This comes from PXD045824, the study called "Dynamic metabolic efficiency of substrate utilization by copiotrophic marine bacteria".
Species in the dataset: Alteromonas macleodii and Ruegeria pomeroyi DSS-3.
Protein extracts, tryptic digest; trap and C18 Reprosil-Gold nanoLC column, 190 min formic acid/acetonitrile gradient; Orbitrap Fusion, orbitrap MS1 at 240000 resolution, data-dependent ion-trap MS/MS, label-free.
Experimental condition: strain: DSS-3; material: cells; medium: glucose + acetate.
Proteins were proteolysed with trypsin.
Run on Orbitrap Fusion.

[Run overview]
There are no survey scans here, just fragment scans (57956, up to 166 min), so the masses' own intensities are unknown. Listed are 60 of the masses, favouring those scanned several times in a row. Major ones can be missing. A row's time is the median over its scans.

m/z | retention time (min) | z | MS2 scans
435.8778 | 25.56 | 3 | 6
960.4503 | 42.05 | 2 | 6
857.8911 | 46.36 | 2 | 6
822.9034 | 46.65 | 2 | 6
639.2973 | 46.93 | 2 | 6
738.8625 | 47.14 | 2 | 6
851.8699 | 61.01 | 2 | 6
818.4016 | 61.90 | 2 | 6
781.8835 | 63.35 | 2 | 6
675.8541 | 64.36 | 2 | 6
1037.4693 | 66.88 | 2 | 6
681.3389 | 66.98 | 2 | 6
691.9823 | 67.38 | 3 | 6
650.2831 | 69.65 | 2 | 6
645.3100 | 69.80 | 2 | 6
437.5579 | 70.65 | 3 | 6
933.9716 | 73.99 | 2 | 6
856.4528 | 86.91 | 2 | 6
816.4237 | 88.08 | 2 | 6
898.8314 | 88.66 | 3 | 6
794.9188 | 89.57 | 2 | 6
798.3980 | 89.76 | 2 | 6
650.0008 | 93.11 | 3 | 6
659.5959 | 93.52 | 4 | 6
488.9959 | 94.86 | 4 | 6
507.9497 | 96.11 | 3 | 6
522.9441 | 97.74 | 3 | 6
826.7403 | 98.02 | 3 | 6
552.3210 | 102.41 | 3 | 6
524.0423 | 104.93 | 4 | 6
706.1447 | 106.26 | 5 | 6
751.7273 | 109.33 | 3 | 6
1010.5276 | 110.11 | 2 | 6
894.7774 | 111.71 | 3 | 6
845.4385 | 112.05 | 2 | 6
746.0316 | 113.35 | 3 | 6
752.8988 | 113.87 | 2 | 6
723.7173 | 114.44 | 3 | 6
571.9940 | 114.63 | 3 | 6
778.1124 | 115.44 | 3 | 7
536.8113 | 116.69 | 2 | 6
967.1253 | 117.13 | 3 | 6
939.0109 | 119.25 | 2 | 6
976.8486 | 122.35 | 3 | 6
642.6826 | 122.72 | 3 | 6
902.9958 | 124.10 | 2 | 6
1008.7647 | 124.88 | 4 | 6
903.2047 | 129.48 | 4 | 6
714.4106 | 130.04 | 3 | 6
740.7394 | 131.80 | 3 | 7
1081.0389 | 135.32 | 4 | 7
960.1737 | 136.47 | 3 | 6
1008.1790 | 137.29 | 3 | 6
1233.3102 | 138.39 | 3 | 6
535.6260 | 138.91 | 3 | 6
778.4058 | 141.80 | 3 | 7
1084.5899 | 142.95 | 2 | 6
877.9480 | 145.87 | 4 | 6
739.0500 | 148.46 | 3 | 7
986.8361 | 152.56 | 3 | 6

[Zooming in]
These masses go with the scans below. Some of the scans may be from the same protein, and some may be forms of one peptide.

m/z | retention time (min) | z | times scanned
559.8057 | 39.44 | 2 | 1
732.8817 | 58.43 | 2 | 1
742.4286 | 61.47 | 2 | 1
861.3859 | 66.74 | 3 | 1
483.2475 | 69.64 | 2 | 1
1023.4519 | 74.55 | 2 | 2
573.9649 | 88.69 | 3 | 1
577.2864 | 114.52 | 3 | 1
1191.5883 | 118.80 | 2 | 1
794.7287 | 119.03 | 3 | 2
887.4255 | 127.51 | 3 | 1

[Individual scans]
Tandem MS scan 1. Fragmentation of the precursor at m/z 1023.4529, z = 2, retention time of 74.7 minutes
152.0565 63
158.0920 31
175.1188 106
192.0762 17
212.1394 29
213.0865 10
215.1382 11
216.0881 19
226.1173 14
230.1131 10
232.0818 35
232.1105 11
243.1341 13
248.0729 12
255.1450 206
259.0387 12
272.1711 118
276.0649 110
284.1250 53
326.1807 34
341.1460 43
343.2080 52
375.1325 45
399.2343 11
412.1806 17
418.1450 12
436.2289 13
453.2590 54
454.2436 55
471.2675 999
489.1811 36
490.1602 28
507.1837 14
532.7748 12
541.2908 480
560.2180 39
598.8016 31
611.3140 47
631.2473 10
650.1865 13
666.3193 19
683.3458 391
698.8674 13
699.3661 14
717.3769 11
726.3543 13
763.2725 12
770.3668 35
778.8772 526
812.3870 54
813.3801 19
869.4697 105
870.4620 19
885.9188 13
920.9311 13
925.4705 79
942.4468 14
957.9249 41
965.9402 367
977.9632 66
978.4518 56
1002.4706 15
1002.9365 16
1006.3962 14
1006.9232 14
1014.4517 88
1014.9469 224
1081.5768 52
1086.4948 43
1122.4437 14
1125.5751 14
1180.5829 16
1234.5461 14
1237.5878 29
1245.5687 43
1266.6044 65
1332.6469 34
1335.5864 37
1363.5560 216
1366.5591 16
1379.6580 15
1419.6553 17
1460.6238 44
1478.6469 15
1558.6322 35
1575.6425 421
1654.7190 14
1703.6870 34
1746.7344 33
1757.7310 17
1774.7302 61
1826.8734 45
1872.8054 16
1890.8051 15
Call: DC[+57.0215]VDC[+57.0215]LSDRLEPDQAPR
Confidence: 99%
Alternative assignments: none close
Source protein: Penicillin-binding protein 1A (mrca, Q5LQA6)
Ion assignments: 175.1188 -> y1; 272.1711 -> y2; 343.2080 -> y3; 471.2675 -> y4; 683.3458 -> y6; 812.3870 -> y7; 925.4705 -> y8; 1081.5768 -> y9; 541.2908 -> y9^2; 598.8016 -> y10^2; 698.8674 -> y12^2; 778.8772 -> y13^2; 885.9188 -> y15^2; 965.9402 -> y16^2; 276.0649 -> b2; 375.1325 -> b3; 490.1602 -> b4; 650.1865 -> b5; 763.2725 -> b6; 1363.5560 -> b11; 1460.6238 -> b12; 1575.6425 -> b13; 1703.6870 -> b14; 1774.7302 -> b15; 158.0920 -> y1-NH3; 255.1450 -> y2-NH3; 326.1807 -> y3-NH3; 453.2590 -> y4-H2O; 454.2436 -> y4-NH3; 666.3193 -> y6-NH3; 532.7748 -> y9-NH3^2; 1266.6044 -> y11-NH3; 770.3668 -> y13-NH3^2; 248.0729 -> a2; 1746.7344 -> a15; 1014.4517 -> parent-H2O^2; 1014.9469 -> parent-NH3^2; 213.0865 -> internal PD; 215.1382 -> internal LE-CO; 243.1341 -> internal LE; 341.1460 -> internal PDQ; 399.2343 -> internal RLE; 412.1806 -> internal PDQA; 699.3661 -> y12^2+i

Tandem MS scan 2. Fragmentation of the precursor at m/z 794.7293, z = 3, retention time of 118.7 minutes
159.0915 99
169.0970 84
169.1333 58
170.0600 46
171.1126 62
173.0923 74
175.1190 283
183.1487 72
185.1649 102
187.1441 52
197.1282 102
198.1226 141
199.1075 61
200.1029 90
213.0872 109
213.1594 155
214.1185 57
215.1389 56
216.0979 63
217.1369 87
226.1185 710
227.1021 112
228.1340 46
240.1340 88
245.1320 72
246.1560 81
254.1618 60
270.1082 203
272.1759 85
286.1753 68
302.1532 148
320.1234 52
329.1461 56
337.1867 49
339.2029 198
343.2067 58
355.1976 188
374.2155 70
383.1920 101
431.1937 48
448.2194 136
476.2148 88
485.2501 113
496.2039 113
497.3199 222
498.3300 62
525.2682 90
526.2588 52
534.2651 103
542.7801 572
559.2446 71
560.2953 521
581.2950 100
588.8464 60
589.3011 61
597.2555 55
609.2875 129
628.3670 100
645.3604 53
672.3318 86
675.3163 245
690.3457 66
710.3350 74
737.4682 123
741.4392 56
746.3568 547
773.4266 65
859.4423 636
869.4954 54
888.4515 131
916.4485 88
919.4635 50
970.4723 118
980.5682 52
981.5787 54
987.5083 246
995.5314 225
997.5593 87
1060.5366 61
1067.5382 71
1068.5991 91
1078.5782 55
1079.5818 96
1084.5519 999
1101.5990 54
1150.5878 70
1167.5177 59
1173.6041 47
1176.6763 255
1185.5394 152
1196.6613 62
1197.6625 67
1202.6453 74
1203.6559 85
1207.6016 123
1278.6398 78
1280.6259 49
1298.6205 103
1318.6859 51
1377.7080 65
Call: FGDGVITPEPDGIPQLADWQAR
Confidence: 99%
Alternative assignments: none close
Source protein: Nitrile hydratase subunit beta (nthB, Q5LTU7)
Ion assignments: 175.1190 -> y1; 246.1560 -> y2; 374.2155 -> y3; 560.2953 -> y4; 675.3163 -> y5; 746.3568 -> y6; 859.4423 -> y7; 987.5083 -> y8; 1084.5519 -> y9; 542.7801 -> y9^2; 320.1234 -> b3; 476.2148 -> b5; 589.3011 -> b6; 690.3457 -> b7; 916.4485 -> b9; 1185.5394 -> b12; 1298.6205 -> b13; 970.4723 -> y8-NH3; 485.2501 -> y8-H2O^2; 1067.5382 -> y9-NH3; 534.2651 -> y9-NH3^2; 888.4515 -> y16-H2O^2; 672.3318 -> b7-H2O; 1167.5177 -> b12-H2O; 1280.6259 -> b13-H2O; 448.2194 -> a5; 171.1126 -> internal GI; 185.1649 -> internal VI-CO; 187.1441 -> internal IT-CO; 197.1282 -> internal IT-H2O; 198.1226 -> internal PQ-CO; 199.1075 -> internal TP; 200.1029 -> internal QA; 213.0872 -> internal PD; 213.1594 -> internal VI; 215.1389 -> internal IT; 226.1185 -> internal PQ; 227.1021 -> internal PE; 270.1082 -> internal PDG; 329.1461 -> internal GDGV; 339.2029 -> internal IPQ; 383.1920 -> internal PDGI; 496.2039 -> internal PEPDG; 525.2682 -> internal PQLAD; 609.2875 -> internal PEPDGI; 159.0915 -> W immonium

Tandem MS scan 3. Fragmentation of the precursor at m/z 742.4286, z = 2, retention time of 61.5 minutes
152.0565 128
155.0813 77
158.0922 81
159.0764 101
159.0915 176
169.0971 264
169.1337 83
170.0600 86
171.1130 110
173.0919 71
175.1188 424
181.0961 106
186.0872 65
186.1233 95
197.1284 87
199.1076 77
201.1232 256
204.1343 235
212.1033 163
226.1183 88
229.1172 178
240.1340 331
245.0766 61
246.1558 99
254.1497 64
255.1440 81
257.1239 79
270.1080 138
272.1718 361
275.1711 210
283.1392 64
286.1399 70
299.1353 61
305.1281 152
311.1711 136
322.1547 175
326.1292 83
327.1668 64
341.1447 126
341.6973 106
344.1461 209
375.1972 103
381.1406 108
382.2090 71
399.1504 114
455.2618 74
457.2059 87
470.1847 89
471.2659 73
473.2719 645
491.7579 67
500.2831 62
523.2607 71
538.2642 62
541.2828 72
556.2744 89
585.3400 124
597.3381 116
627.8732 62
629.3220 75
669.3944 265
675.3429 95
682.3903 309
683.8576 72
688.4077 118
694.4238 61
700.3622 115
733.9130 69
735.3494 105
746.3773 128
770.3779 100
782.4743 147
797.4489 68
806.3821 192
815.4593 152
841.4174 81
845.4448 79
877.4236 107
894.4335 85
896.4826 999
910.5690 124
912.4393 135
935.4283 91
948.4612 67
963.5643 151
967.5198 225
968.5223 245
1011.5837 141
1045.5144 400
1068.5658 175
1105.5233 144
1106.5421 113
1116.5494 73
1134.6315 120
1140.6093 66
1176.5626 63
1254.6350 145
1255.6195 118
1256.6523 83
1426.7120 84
Call: GTASGTVKLPVPTAGK
Confidence: 99%
Alternative assignments: none close
Source protein: Penicillin-binding protein 1A (mrca, Q5LQA6)
Ion assignments: 204.1343 -> y2; 275.1711 -> y3; 473.2719 -> y5; 669.3944 -> y7; 782.4743 -> y8; 910.5690 -> y9; 627.8732 -> y13^2; 159.0764 -> b2; 815.4593 -> b9; 1011.5837 -> b11; 186.1233 -> y2-H2O; 455.2618 -> y5-H2O; 212.1033 -> b3-H2O; 299.1353 -> b4-H2O; 457.2059 -> b6-H2O; 556.2744 -> b7-H2O; 797.4489 -> b9-H2O; 733.9130 -> parent-NH3^2
Likely co-fragmented peptide: VEDATAPVAEVEPR, charge 2, m/z 741.88; its peaks: 175.1188 -> y1; 229.1172 -> b2; 272.1718 -> y2; 344.1461 -> b3; 500.2831 -> y4; 629.3220 -> y5; 700.3622 -> y6; 896.4826 -> y8; 967.5198 -> y9; 1068.5658 -> y10; 1254.6350 -> y12

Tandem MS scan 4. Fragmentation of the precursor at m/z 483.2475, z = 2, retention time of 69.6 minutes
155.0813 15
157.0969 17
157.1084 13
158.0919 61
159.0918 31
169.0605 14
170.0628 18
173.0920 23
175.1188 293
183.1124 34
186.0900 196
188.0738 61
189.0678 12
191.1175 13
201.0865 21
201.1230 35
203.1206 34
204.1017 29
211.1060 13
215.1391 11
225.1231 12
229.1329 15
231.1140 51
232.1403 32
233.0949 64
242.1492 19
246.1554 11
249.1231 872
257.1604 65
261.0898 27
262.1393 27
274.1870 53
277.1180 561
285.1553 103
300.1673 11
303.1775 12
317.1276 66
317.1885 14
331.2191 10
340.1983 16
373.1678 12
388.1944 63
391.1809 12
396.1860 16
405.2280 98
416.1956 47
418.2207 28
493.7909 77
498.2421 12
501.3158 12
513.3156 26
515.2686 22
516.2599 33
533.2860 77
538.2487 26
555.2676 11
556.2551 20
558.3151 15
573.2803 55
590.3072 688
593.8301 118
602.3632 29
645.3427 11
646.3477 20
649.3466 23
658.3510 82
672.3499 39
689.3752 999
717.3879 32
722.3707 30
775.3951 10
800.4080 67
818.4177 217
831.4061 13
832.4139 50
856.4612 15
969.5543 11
Call: FEVGQMVR
Confidence: 99%
Alternative assignments: none close
Source protein: Nitrile hydratase subunit beta (nthB, Q5LTU7)
Ion assignments: 175.1188 -> y1; 274.1870 -> y2; 405.2280 -> y3; 533.2860 -> y4; 590.3072 -> y5; 689.3752 -> y6; 818.4177 -> y7; 277.1180 -> b2; 157.1084 -> y1-H2O; 158.0919 -> y1-NH3; 257.1604 -> y2-NH3; 516.2599 -> y4-NH3; 573.2803 -> y5-NH3; 672.3499 -> y6-NH3; 800.4080 -> y7-H2O; 249.1231 -> a2; 157.0969 -> internal VG; 203.1206 -> internal MV-CO; 231.1140 -> internal MV; 285.1553 -> internal VGQ; 317.1276 -> internal GQM; 416.1956 -> internal VGQM

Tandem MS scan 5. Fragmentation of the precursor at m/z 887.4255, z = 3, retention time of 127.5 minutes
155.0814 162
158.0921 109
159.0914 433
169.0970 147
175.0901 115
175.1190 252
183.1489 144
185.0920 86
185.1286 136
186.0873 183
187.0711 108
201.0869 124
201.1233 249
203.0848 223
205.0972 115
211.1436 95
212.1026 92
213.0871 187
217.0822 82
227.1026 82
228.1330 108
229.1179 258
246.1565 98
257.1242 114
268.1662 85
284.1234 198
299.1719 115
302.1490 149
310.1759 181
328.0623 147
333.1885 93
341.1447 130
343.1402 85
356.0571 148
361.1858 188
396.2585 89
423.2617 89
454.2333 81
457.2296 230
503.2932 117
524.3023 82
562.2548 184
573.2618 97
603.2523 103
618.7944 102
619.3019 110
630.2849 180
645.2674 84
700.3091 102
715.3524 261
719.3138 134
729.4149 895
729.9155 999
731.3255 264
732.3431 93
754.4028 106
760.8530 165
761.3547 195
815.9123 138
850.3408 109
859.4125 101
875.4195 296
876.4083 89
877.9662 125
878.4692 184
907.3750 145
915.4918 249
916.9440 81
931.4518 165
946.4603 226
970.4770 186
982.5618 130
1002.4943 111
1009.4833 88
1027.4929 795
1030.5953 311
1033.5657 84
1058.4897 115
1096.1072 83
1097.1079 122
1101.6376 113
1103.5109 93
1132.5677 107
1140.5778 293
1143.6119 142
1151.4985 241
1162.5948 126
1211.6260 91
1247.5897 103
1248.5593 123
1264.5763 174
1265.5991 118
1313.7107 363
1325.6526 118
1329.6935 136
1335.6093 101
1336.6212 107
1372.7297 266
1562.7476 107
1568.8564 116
Call: FGVYDHMGPFLANALGSEETTLYK
Confidence: 99%
Alternative assignments: none close
Source protein: Penicillin-binding protein 1A (mrca, Q5LQA6)
Ion assignments: 310.1759 -> y2; 423.2617 -> y3; 524.3023 -> y4; 754.4028 -> y6; 970.4770 -> y8; 1027.4929 -> y9; 1140.5778 -> y10; 1211.6260 -> y11; 1325.6526 -> y12; 205.0972 -> b2; 719.3138 -> b6; 850.3408 -> b7; 907.3750 -> b8; 1151.4985 -> b10; 1264.5763 -> b11; 1335.6093 -> b12; 760.8530 -> b14^2; 1009.4833 -> y9-H2O; 1248.5593 -> b23-H2O^2; 761.3547 -> b14^2+i; 1336.6212 -> b12+i
Likely co-fragmented peptide: MAASAADVINLDLEDSVAPSDKDSAR, charge 3, m/z 887.76; its peaks: 175.1190 -> y1; 203.0848 -> b2; 246.1565 -> y2; 333.1885 -> y3; 875.4195 -> y8; 946.4603 -> y9; 1247.5897 -> y12

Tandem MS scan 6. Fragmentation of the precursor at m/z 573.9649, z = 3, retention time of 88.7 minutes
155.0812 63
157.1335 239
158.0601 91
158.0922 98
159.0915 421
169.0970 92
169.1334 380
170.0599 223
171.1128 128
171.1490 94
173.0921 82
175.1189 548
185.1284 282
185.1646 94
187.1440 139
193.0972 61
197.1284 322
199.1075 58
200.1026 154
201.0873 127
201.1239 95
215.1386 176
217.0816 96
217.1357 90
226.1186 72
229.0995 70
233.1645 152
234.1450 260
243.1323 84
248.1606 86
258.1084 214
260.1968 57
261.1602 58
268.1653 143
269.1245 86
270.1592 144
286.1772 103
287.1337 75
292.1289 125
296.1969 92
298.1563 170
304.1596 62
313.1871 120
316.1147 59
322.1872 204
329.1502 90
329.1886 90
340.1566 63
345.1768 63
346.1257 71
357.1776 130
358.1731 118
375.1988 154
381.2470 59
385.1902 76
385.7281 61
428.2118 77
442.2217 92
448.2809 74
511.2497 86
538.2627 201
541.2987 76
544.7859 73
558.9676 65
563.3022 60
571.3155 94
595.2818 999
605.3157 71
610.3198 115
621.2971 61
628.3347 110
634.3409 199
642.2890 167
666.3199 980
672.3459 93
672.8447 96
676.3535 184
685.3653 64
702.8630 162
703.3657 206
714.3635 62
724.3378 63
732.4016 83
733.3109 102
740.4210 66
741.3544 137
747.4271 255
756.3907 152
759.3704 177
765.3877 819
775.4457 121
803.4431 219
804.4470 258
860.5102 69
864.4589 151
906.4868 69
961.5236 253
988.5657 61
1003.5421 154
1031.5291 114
Call: LAQEVSMPVVAGYAER
Confidence: 99%
Alternative assignments: none close
Source protein: Penicillin-binding protein 1A (mrca, Q5LQA6)
Ion assignments: 175.1189 -> y1; 304.1596 -> y2; 375.1988 -> y3; 538.2627 -> y4; 595.2818 -> y5; 666.3199 -> y6; 765.3877 -> y7; 864.4589 -> y8; 185.1284 -> b2; 313.1871 -> b3; 541.2987 -> b5; 628.3347 -> b6; 759.3704 -> b7; 158.0922 -> y1-NH3; 287.1337 -> y2-NH3; 358.1731 -> y3-NH3; 610.3198 -> b6-H2O; 741.3544 -> b7-H2O; 157.1335 -> a2; 292.1289 -> internal AGY; 296.1969 -> internal PVV; 357.1776 -> internal QEV; 428.2118 -> internal AQEV
Likely co-fragmented peptide: WKTDEAAIKAELESK, charge 3, m/z 573.64; its peaks: 234.1450 -> y2; 605.3157 -> y5; 676.3535 -> y6; 804.4470 -> y7; 988.5657 -> y9

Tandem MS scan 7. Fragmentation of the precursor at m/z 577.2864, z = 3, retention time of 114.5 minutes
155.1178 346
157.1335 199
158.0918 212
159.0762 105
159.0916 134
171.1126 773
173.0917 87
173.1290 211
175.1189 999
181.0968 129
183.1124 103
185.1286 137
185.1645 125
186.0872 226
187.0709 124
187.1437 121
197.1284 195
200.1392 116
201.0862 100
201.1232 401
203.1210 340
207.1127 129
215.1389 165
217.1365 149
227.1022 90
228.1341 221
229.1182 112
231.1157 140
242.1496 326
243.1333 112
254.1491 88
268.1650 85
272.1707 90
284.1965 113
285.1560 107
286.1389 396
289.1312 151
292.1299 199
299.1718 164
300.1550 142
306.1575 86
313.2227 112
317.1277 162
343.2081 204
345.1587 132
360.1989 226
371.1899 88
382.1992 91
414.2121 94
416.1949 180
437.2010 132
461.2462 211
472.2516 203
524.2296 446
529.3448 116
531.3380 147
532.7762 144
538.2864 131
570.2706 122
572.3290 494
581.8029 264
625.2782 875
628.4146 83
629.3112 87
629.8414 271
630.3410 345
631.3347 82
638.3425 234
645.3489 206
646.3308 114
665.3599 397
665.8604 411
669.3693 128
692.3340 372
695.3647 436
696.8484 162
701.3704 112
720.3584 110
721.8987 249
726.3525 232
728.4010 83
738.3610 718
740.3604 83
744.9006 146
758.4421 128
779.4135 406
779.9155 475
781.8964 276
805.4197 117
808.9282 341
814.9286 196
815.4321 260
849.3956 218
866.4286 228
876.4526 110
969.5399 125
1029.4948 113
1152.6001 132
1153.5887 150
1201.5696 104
Call: VMNAITAYQLTSMMR
Confidence: 99%
Alternative assignments: none close
Source protein: Penicillin-binding protein 1A (mrca, Q5LQA6)
Ion assignments: 175.1189 -> y1; 306.1575 -> y2; 437.2010 -> y3; 524.2296 -> y4; 625.2782 -> y5; 738.3610 -> y6; 866.4286 -> y7; 1029.4948 -> y8; 1201.5696 -> y10; 231.1157 -> b2; 345.1587 -> b3; 416.1949 -> b4; 701.3704 -> b7; 158.0918 -> y1-NH3; 289.1312 -> y2-NH3; 720.3584 -> y6-H2O; 849.3956 -> y7-NH3; 203.1210 -> a2; 299.1718 -> internal NAI; 317.1277 -> internal MNA

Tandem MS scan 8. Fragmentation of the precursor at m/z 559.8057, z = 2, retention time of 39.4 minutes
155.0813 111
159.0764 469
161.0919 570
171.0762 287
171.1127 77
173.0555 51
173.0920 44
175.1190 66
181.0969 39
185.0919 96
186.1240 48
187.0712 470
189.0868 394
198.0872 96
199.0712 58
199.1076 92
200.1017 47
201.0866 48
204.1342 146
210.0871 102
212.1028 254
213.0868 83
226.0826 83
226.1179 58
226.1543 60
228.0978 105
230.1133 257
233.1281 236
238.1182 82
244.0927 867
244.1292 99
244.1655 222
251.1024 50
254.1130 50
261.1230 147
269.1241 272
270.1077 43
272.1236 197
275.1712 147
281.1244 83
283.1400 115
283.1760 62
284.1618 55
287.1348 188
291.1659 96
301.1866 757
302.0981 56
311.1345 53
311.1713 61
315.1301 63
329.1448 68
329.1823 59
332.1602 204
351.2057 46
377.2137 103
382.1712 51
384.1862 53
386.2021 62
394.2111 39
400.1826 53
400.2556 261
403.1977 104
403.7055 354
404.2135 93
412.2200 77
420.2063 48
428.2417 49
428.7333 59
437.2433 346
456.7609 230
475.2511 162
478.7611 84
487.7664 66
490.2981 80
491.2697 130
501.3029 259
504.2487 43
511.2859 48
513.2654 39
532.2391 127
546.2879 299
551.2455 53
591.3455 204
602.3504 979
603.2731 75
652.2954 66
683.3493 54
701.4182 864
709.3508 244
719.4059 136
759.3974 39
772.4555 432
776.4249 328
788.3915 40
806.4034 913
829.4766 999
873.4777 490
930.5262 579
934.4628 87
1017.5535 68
Call: TSTGAVTTVGPK
Confidence: 99%
Alternative assignments: none close
Source protein: Penicillin-binding protein 1A (mrca, Q5LQA6)
Ion assignments: 244.1655 -> y2; 301.1866 -> y3; 400.2556 -> y4; 501.3029 -> y5; 602.3504 -> y6; 701.4182 -> y7; 772.4555 -> y8; 829.4766 -> y9; 930.5262 -> y10; 1017.5535 -> y11; 189.0868 -> b2; 226.1543 -> y2-H2O; 283.1760 -> y3-H2O; 284.1618 -> y3-NH3; 456.7609 -> y10-H2O^2; 171.0762 -> b2-H2O; 272.1236 -> b3-H2O; 329.1448 -> b4-H2O; 400.1826 -> b5-H2O; 161.0919 -> a2; 212.1028 -> internal TGA-H2O; 230.1133 -> internal TGA; 329.1823 -> internal TGAV
Likely co-fragmented peptide: ADGAPYAAEAGK, charge 2, m/z 560.77; its peaks: 187.0712 -> b2; 204.1342 -> y2; 244.0927 -> b3; 275.1712 -> y3; 315.1301 -> b4; 404.2135 -> y4; 475.2511 -> y5; 546.2879 -> y6; 709.3508 -> y7; 806.4034 -> y8; 934.4628 -> y10

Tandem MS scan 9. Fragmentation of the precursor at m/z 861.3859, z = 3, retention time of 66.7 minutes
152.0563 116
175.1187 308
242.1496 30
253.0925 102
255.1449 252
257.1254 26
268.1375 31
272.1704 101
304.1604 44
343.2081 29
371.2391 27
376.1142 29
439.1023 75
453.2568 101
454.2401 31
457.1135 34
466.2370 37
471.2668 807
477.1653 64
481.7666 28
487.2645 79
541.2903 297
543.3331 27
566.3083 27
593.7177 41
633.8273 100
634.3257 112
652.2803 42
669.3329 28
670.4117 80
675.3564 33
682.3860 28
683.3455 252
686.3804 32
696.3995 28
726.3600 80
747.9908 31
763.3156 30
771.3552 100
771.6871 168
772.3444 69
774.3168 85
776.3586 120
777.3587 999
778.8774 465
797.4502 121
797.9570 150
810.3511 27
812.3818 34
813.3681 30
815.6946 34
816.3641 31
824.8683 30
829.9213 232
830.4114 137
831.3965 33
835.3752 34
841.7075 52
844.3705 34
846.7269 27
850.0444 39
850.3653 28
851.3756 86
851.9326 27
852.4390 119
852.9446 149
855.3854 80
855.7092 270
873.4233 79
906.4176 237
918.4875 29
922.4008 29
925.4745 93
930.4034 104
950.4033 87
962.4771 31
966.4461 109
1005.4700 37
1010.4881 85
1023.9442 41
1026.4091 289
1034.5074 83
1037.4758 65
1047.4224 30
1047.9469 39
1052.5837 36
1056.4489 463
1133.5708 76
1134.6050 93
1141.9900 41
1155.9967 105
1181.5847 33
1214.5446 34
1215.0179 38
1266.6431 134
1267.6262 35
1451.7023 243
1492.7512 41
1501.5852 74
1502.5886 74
Against scan 1, the neutral mass is about 536.24 Da heavier. The peaks in common include that scan's y2, y3, y4, y6, y7, y8, y9^2 and y13^2. Moved by the same mass: scan 1's b4 to 1026.4091 (b8 here).
Call: HDQRDC[+57.0215]VDC[+57.0215]LSDRLEPDQAPR
Confidence: 99%
Alternative assignments: none close
Source protein: Penicillin-binding protein 1A (mrca, Q5LQA6)
Ion assignments: 175.1187 -> y1; 272.1704 -> y2; 343.2081 -> y3; 471.2668 -> y4; 683.3455 -> y6; 812.3818 -> y7; 925.4745 -> y8; 541.2903 -> y9^2; 778.8774 -> y13^2; 777.3587 -> y19^3; 815.6946 -> y20^3; 253.0925 -> b2; 652.2803 -> b5; 1026.4091 -> b8; 593.7177 -> b9^2; 1501.5852 -> b12; 950.4033 -> b15^2; 1056.4489 -> b17^2; 1155.9967 -> b19^2; 255.1449 -> y2-NH3; 453.2568 -> y4-H2O; 454.2401 -> y4-NH3; 1214.5446 -> y20-NH3^2; 1047.9469 -> b17-NH3^2; 855.3854 -> parent-H2O^3; 855.7092 -> parent-NH3^3; 1502.5886 -> b12+i

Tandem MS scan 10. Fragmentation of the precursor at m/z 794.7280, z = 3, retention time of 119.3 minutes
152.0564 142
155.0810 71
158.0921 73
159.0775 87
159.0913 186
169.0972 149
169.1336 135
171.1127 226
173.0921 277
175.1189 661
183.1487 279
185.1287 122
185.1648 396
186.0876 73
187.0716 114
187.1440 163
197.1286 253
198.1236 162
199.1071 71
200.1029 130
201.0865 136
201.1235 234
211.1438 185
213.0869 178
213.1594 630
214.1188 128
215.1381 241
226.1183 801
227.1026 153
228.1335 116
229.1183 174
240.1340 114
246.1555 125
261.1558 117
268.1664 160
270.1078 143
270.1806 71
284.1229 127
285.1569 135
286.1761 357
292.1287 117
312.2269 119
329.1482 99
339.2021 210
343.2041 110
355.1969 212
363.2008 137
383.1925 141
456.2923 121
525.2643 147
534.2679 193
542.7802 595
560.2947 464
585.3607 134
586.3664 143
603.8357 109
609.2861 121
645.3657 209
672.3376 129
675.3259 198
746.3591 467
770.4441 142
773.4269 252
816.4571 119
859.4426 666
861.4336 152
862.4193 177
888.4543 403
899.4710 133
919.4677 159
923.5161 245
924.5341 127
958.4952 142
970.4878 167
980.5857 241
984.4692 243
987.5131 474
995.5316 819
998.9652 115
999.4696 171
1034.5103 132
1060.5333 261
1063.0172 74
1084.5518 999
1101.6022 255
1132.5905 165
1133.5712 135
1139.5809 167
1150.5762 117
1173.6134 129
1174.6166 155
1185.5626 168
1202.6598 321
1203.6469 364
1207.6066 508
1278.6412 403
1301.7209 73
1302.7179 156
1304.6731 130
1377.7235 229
Same precursor as scan 2. Shared peaks include scan 2's y2, y4, y5, y6, y7, y8, y9 and y9^2.
Call: FGDGVITPEPDGIPQLADWQAR
Confidence: 90%
Alternative assignments: none close
Source protein: Nitrile hydratase subunit beta (nthB, Q5LTU7)
Ion assignments: 175.1189 -> y1; 246.1555 -> y2; 560.2947 -> y4; 675.3259 -> y5; 746.3591 -> y6; 859.4426 -> y7; 987.5131 -> y8; 1084.5518 -> y9; 542.7802 -> y9^2; 158.0921 -> y1-NH3; 534.2679 -> y9-NH3^2; 672.3376 -> b7-H2O; 292.1287 -> a3; 268.1664 -> internal GIP; 270.1078 -> internal PDG; 270.1806 -> internal GVI; 329.1482 -> internal GDGV; 339.2021 -> internal IPQ; 383.1925 -> internal PDGI; 525.2643 -> internal PQLAD; 609.2861 -> internal PEPDGI; 159.0913 -> W immonium

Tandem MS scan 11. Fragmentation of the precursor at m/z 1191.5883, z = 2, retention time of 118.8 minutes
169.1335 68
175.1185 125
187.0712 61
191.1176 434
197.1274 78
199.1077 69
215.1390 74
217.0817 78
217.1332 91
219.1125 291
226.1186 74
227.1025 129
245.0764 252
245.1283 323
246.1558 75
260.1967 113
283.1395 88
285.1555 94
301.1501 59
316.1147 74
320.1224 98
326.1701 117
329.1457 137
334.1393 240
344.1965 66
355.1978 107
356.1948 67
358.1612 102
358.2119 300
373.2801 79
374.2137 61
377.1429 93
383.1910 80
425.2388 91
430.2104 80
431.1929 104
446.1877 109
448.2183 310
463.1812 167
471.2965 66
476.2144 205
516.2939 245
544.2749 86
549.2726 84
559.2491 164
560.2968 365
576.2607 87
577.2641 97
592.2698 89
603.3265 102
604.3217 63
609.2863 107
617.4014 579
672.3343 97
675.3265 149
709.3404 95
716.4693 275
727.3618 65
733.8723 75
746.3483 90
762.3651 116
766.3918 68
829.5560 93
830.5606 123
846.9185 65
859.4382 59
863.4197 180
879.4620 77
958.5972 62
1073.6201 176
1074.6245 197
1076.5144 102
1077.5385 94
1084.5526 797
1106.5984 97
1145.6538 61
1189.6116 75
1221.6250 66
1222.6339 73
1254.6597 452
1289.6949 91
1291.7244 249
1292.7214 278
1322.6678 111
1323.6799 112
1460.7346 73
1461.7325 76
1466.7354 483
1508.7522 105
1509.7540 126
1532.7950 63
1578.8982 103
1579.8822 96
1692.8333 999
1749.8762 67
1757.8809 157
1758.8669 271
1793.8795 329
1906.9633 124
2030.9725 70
The same neutral mass as scan 10, in a different charge state. The peaks in common include that scan's y1, y2, y4, y5, y7 and y9.
Call: FGDGVITPEPDGIPQLADWQAR
Confidence: 99%
Alternative assignments: none close
Source protein: Nitrile hydratase subunit beta (nthB, Q5LTU7)
Ion assignments: 175.1185 -> y1; 246.1558 -> y2; 374.2137 -> y3; 560.2968 -> y4; 675.3265 -> y5; 859.4382 -> y7; 1084.5526 -> y9; 1254.6597 -> y11; 1466.7354 -> y13; 733.8723 -> y13^2; 1692.8333 -> y15; 846.9185 -> y15^2; 1793.8795 -> y16; 1906.9633 -> y17; 320.1224 -> b3; 377.1429 -> b4; 476.2144 -> b5; 672.3343 -> b7-H2O; 448.2183 -> a5; 329.1457 -> internal GDGV; 383.1910 -> internal PDGI; 609.2863 -> internal PEPDGI

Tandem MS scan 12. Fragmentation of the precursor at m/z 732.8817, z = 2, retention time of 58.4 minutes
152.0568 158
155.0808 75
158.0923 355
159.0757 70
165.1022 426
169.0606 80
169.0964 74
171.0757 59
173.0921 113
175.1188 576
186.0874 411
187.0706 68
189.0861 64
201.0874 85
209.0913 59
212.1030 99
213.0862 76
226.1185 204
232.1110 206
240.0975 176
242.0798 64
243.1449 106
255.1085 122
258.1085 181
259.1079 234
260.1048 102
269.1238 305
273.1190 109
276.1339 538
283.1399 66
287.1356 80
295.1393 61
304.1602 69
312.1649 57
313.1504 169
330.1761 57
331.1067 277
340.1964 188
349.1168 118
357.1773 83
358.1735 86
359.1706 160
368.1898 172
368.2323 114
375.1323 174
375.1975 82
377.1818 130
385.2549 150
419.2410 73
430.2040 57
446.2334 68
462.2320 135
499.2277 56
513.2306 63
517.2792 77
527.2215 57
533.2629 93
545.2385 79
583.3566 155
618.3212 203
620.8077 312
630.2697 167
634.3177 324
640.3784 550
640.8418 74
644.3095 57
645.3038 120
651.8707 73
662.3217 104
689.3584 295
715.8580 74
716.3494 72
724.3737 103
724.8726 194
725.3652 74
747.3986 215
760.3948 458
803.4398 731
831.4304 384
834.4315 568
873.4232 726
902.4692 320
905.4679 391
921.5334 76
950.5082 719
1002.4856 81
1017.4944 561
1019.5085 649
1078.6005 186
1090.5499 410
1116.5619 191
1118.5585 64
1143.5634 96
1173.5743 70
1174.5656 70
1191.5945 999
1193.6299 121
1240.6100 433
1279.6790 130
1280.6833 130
Call: NASNKFYGPTPLR
Confidence: 99%
Alternative assignments: none close
Source protein: Penicillin-binding protein 1A (mrca, Q5LQA6)
Ion assignments: 175.1188 -> y1; 385.2549 -> y3; 583.3566 -> y5; 640.3784 -> y6; 803.4398 -> y7; 950.5082 -> y8; 1078.6005 -> y9; 1279.6790 -> y11; 186.0874 -> b2; 273.1190 -> b3; 662.3217 -> b6; 368.2323 -> y3-NH3; 169.0606 -> b2-NH3; 255.1085 -> b3-H2O; 644.3095 -> b6-H2O; 645.3038 -> b6-NH3; 158.0923 -> a2; 724.3737 -> parent-NH3^2; 312.1649 -> internal SNK-H2O; 330.1761 -> internal SNK; 1280.6833 -> y11+i
Likely co-fragmented peptide: FQTANASLTASAER, charge 2, m/z 733.86; its peaks: 276.1339 -> b2; 304.1602 -> y2; 375.1975 -> y3; 377.1818 -> b3; 462.2320 -> y4; 533.2629 -> y5; 634.3177 -> y6; 747.3986 -> y7; 834.4315 -> y8; 905.4679 -> y9; 1019.5085 -> y10; 1090.5499 -> y11; 1191.5945 -> y12

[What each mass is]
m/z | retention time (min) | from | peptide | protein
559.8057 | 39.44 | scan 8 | TSTGAVTTVGPK | mrca
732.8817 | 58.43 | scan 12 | NASNKFYGPTPLR | mrca
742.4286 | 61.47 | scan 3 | GTASGTVKLPVPTAGK | mrca
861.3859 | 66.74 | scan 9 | HDQRDC[+57.0215]VDC[+57.0215]LSDRLEPDQAPR | mrca
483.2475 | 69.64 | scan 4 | FEVGQMVR | nthB
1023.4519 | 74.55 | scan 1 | DC[+57.0215]VDC[+57.0215]LSDRLEPDQAPR | mrca
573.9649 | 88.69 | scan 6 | LAQEVSMPVVAGYAER | mrca
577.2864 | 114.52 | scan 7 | VMNAITAYQLTSMMR | mrca
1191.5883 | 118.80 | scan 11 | FGDGVITPEPDGIPQLADWQAR | nthB
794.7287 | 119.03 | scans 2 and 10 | FGDGVITPEPDGIPQLADWQAR | nthB
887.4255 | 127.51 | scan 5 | FGVYDHMGPFLANALGSEETTLYK | mrca

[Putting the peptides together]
- Scans 1, 3, 5, 6, 7, 8, 9 and 12: 8 peptides of Penicillin-binding protein 1A (mrca, Q5LQA6). These scans cover residues 510-522, 536-575, 609-629, 637-651, 657-672 and 805-816 of its 828 residues.
- Scans 2, 4, 10 and 11: 2 peptides of Nitrile hydratase subunit beta (nthB, Q5LTU7). These scans cover residues 11-32 and 132-139 of its 224 residues.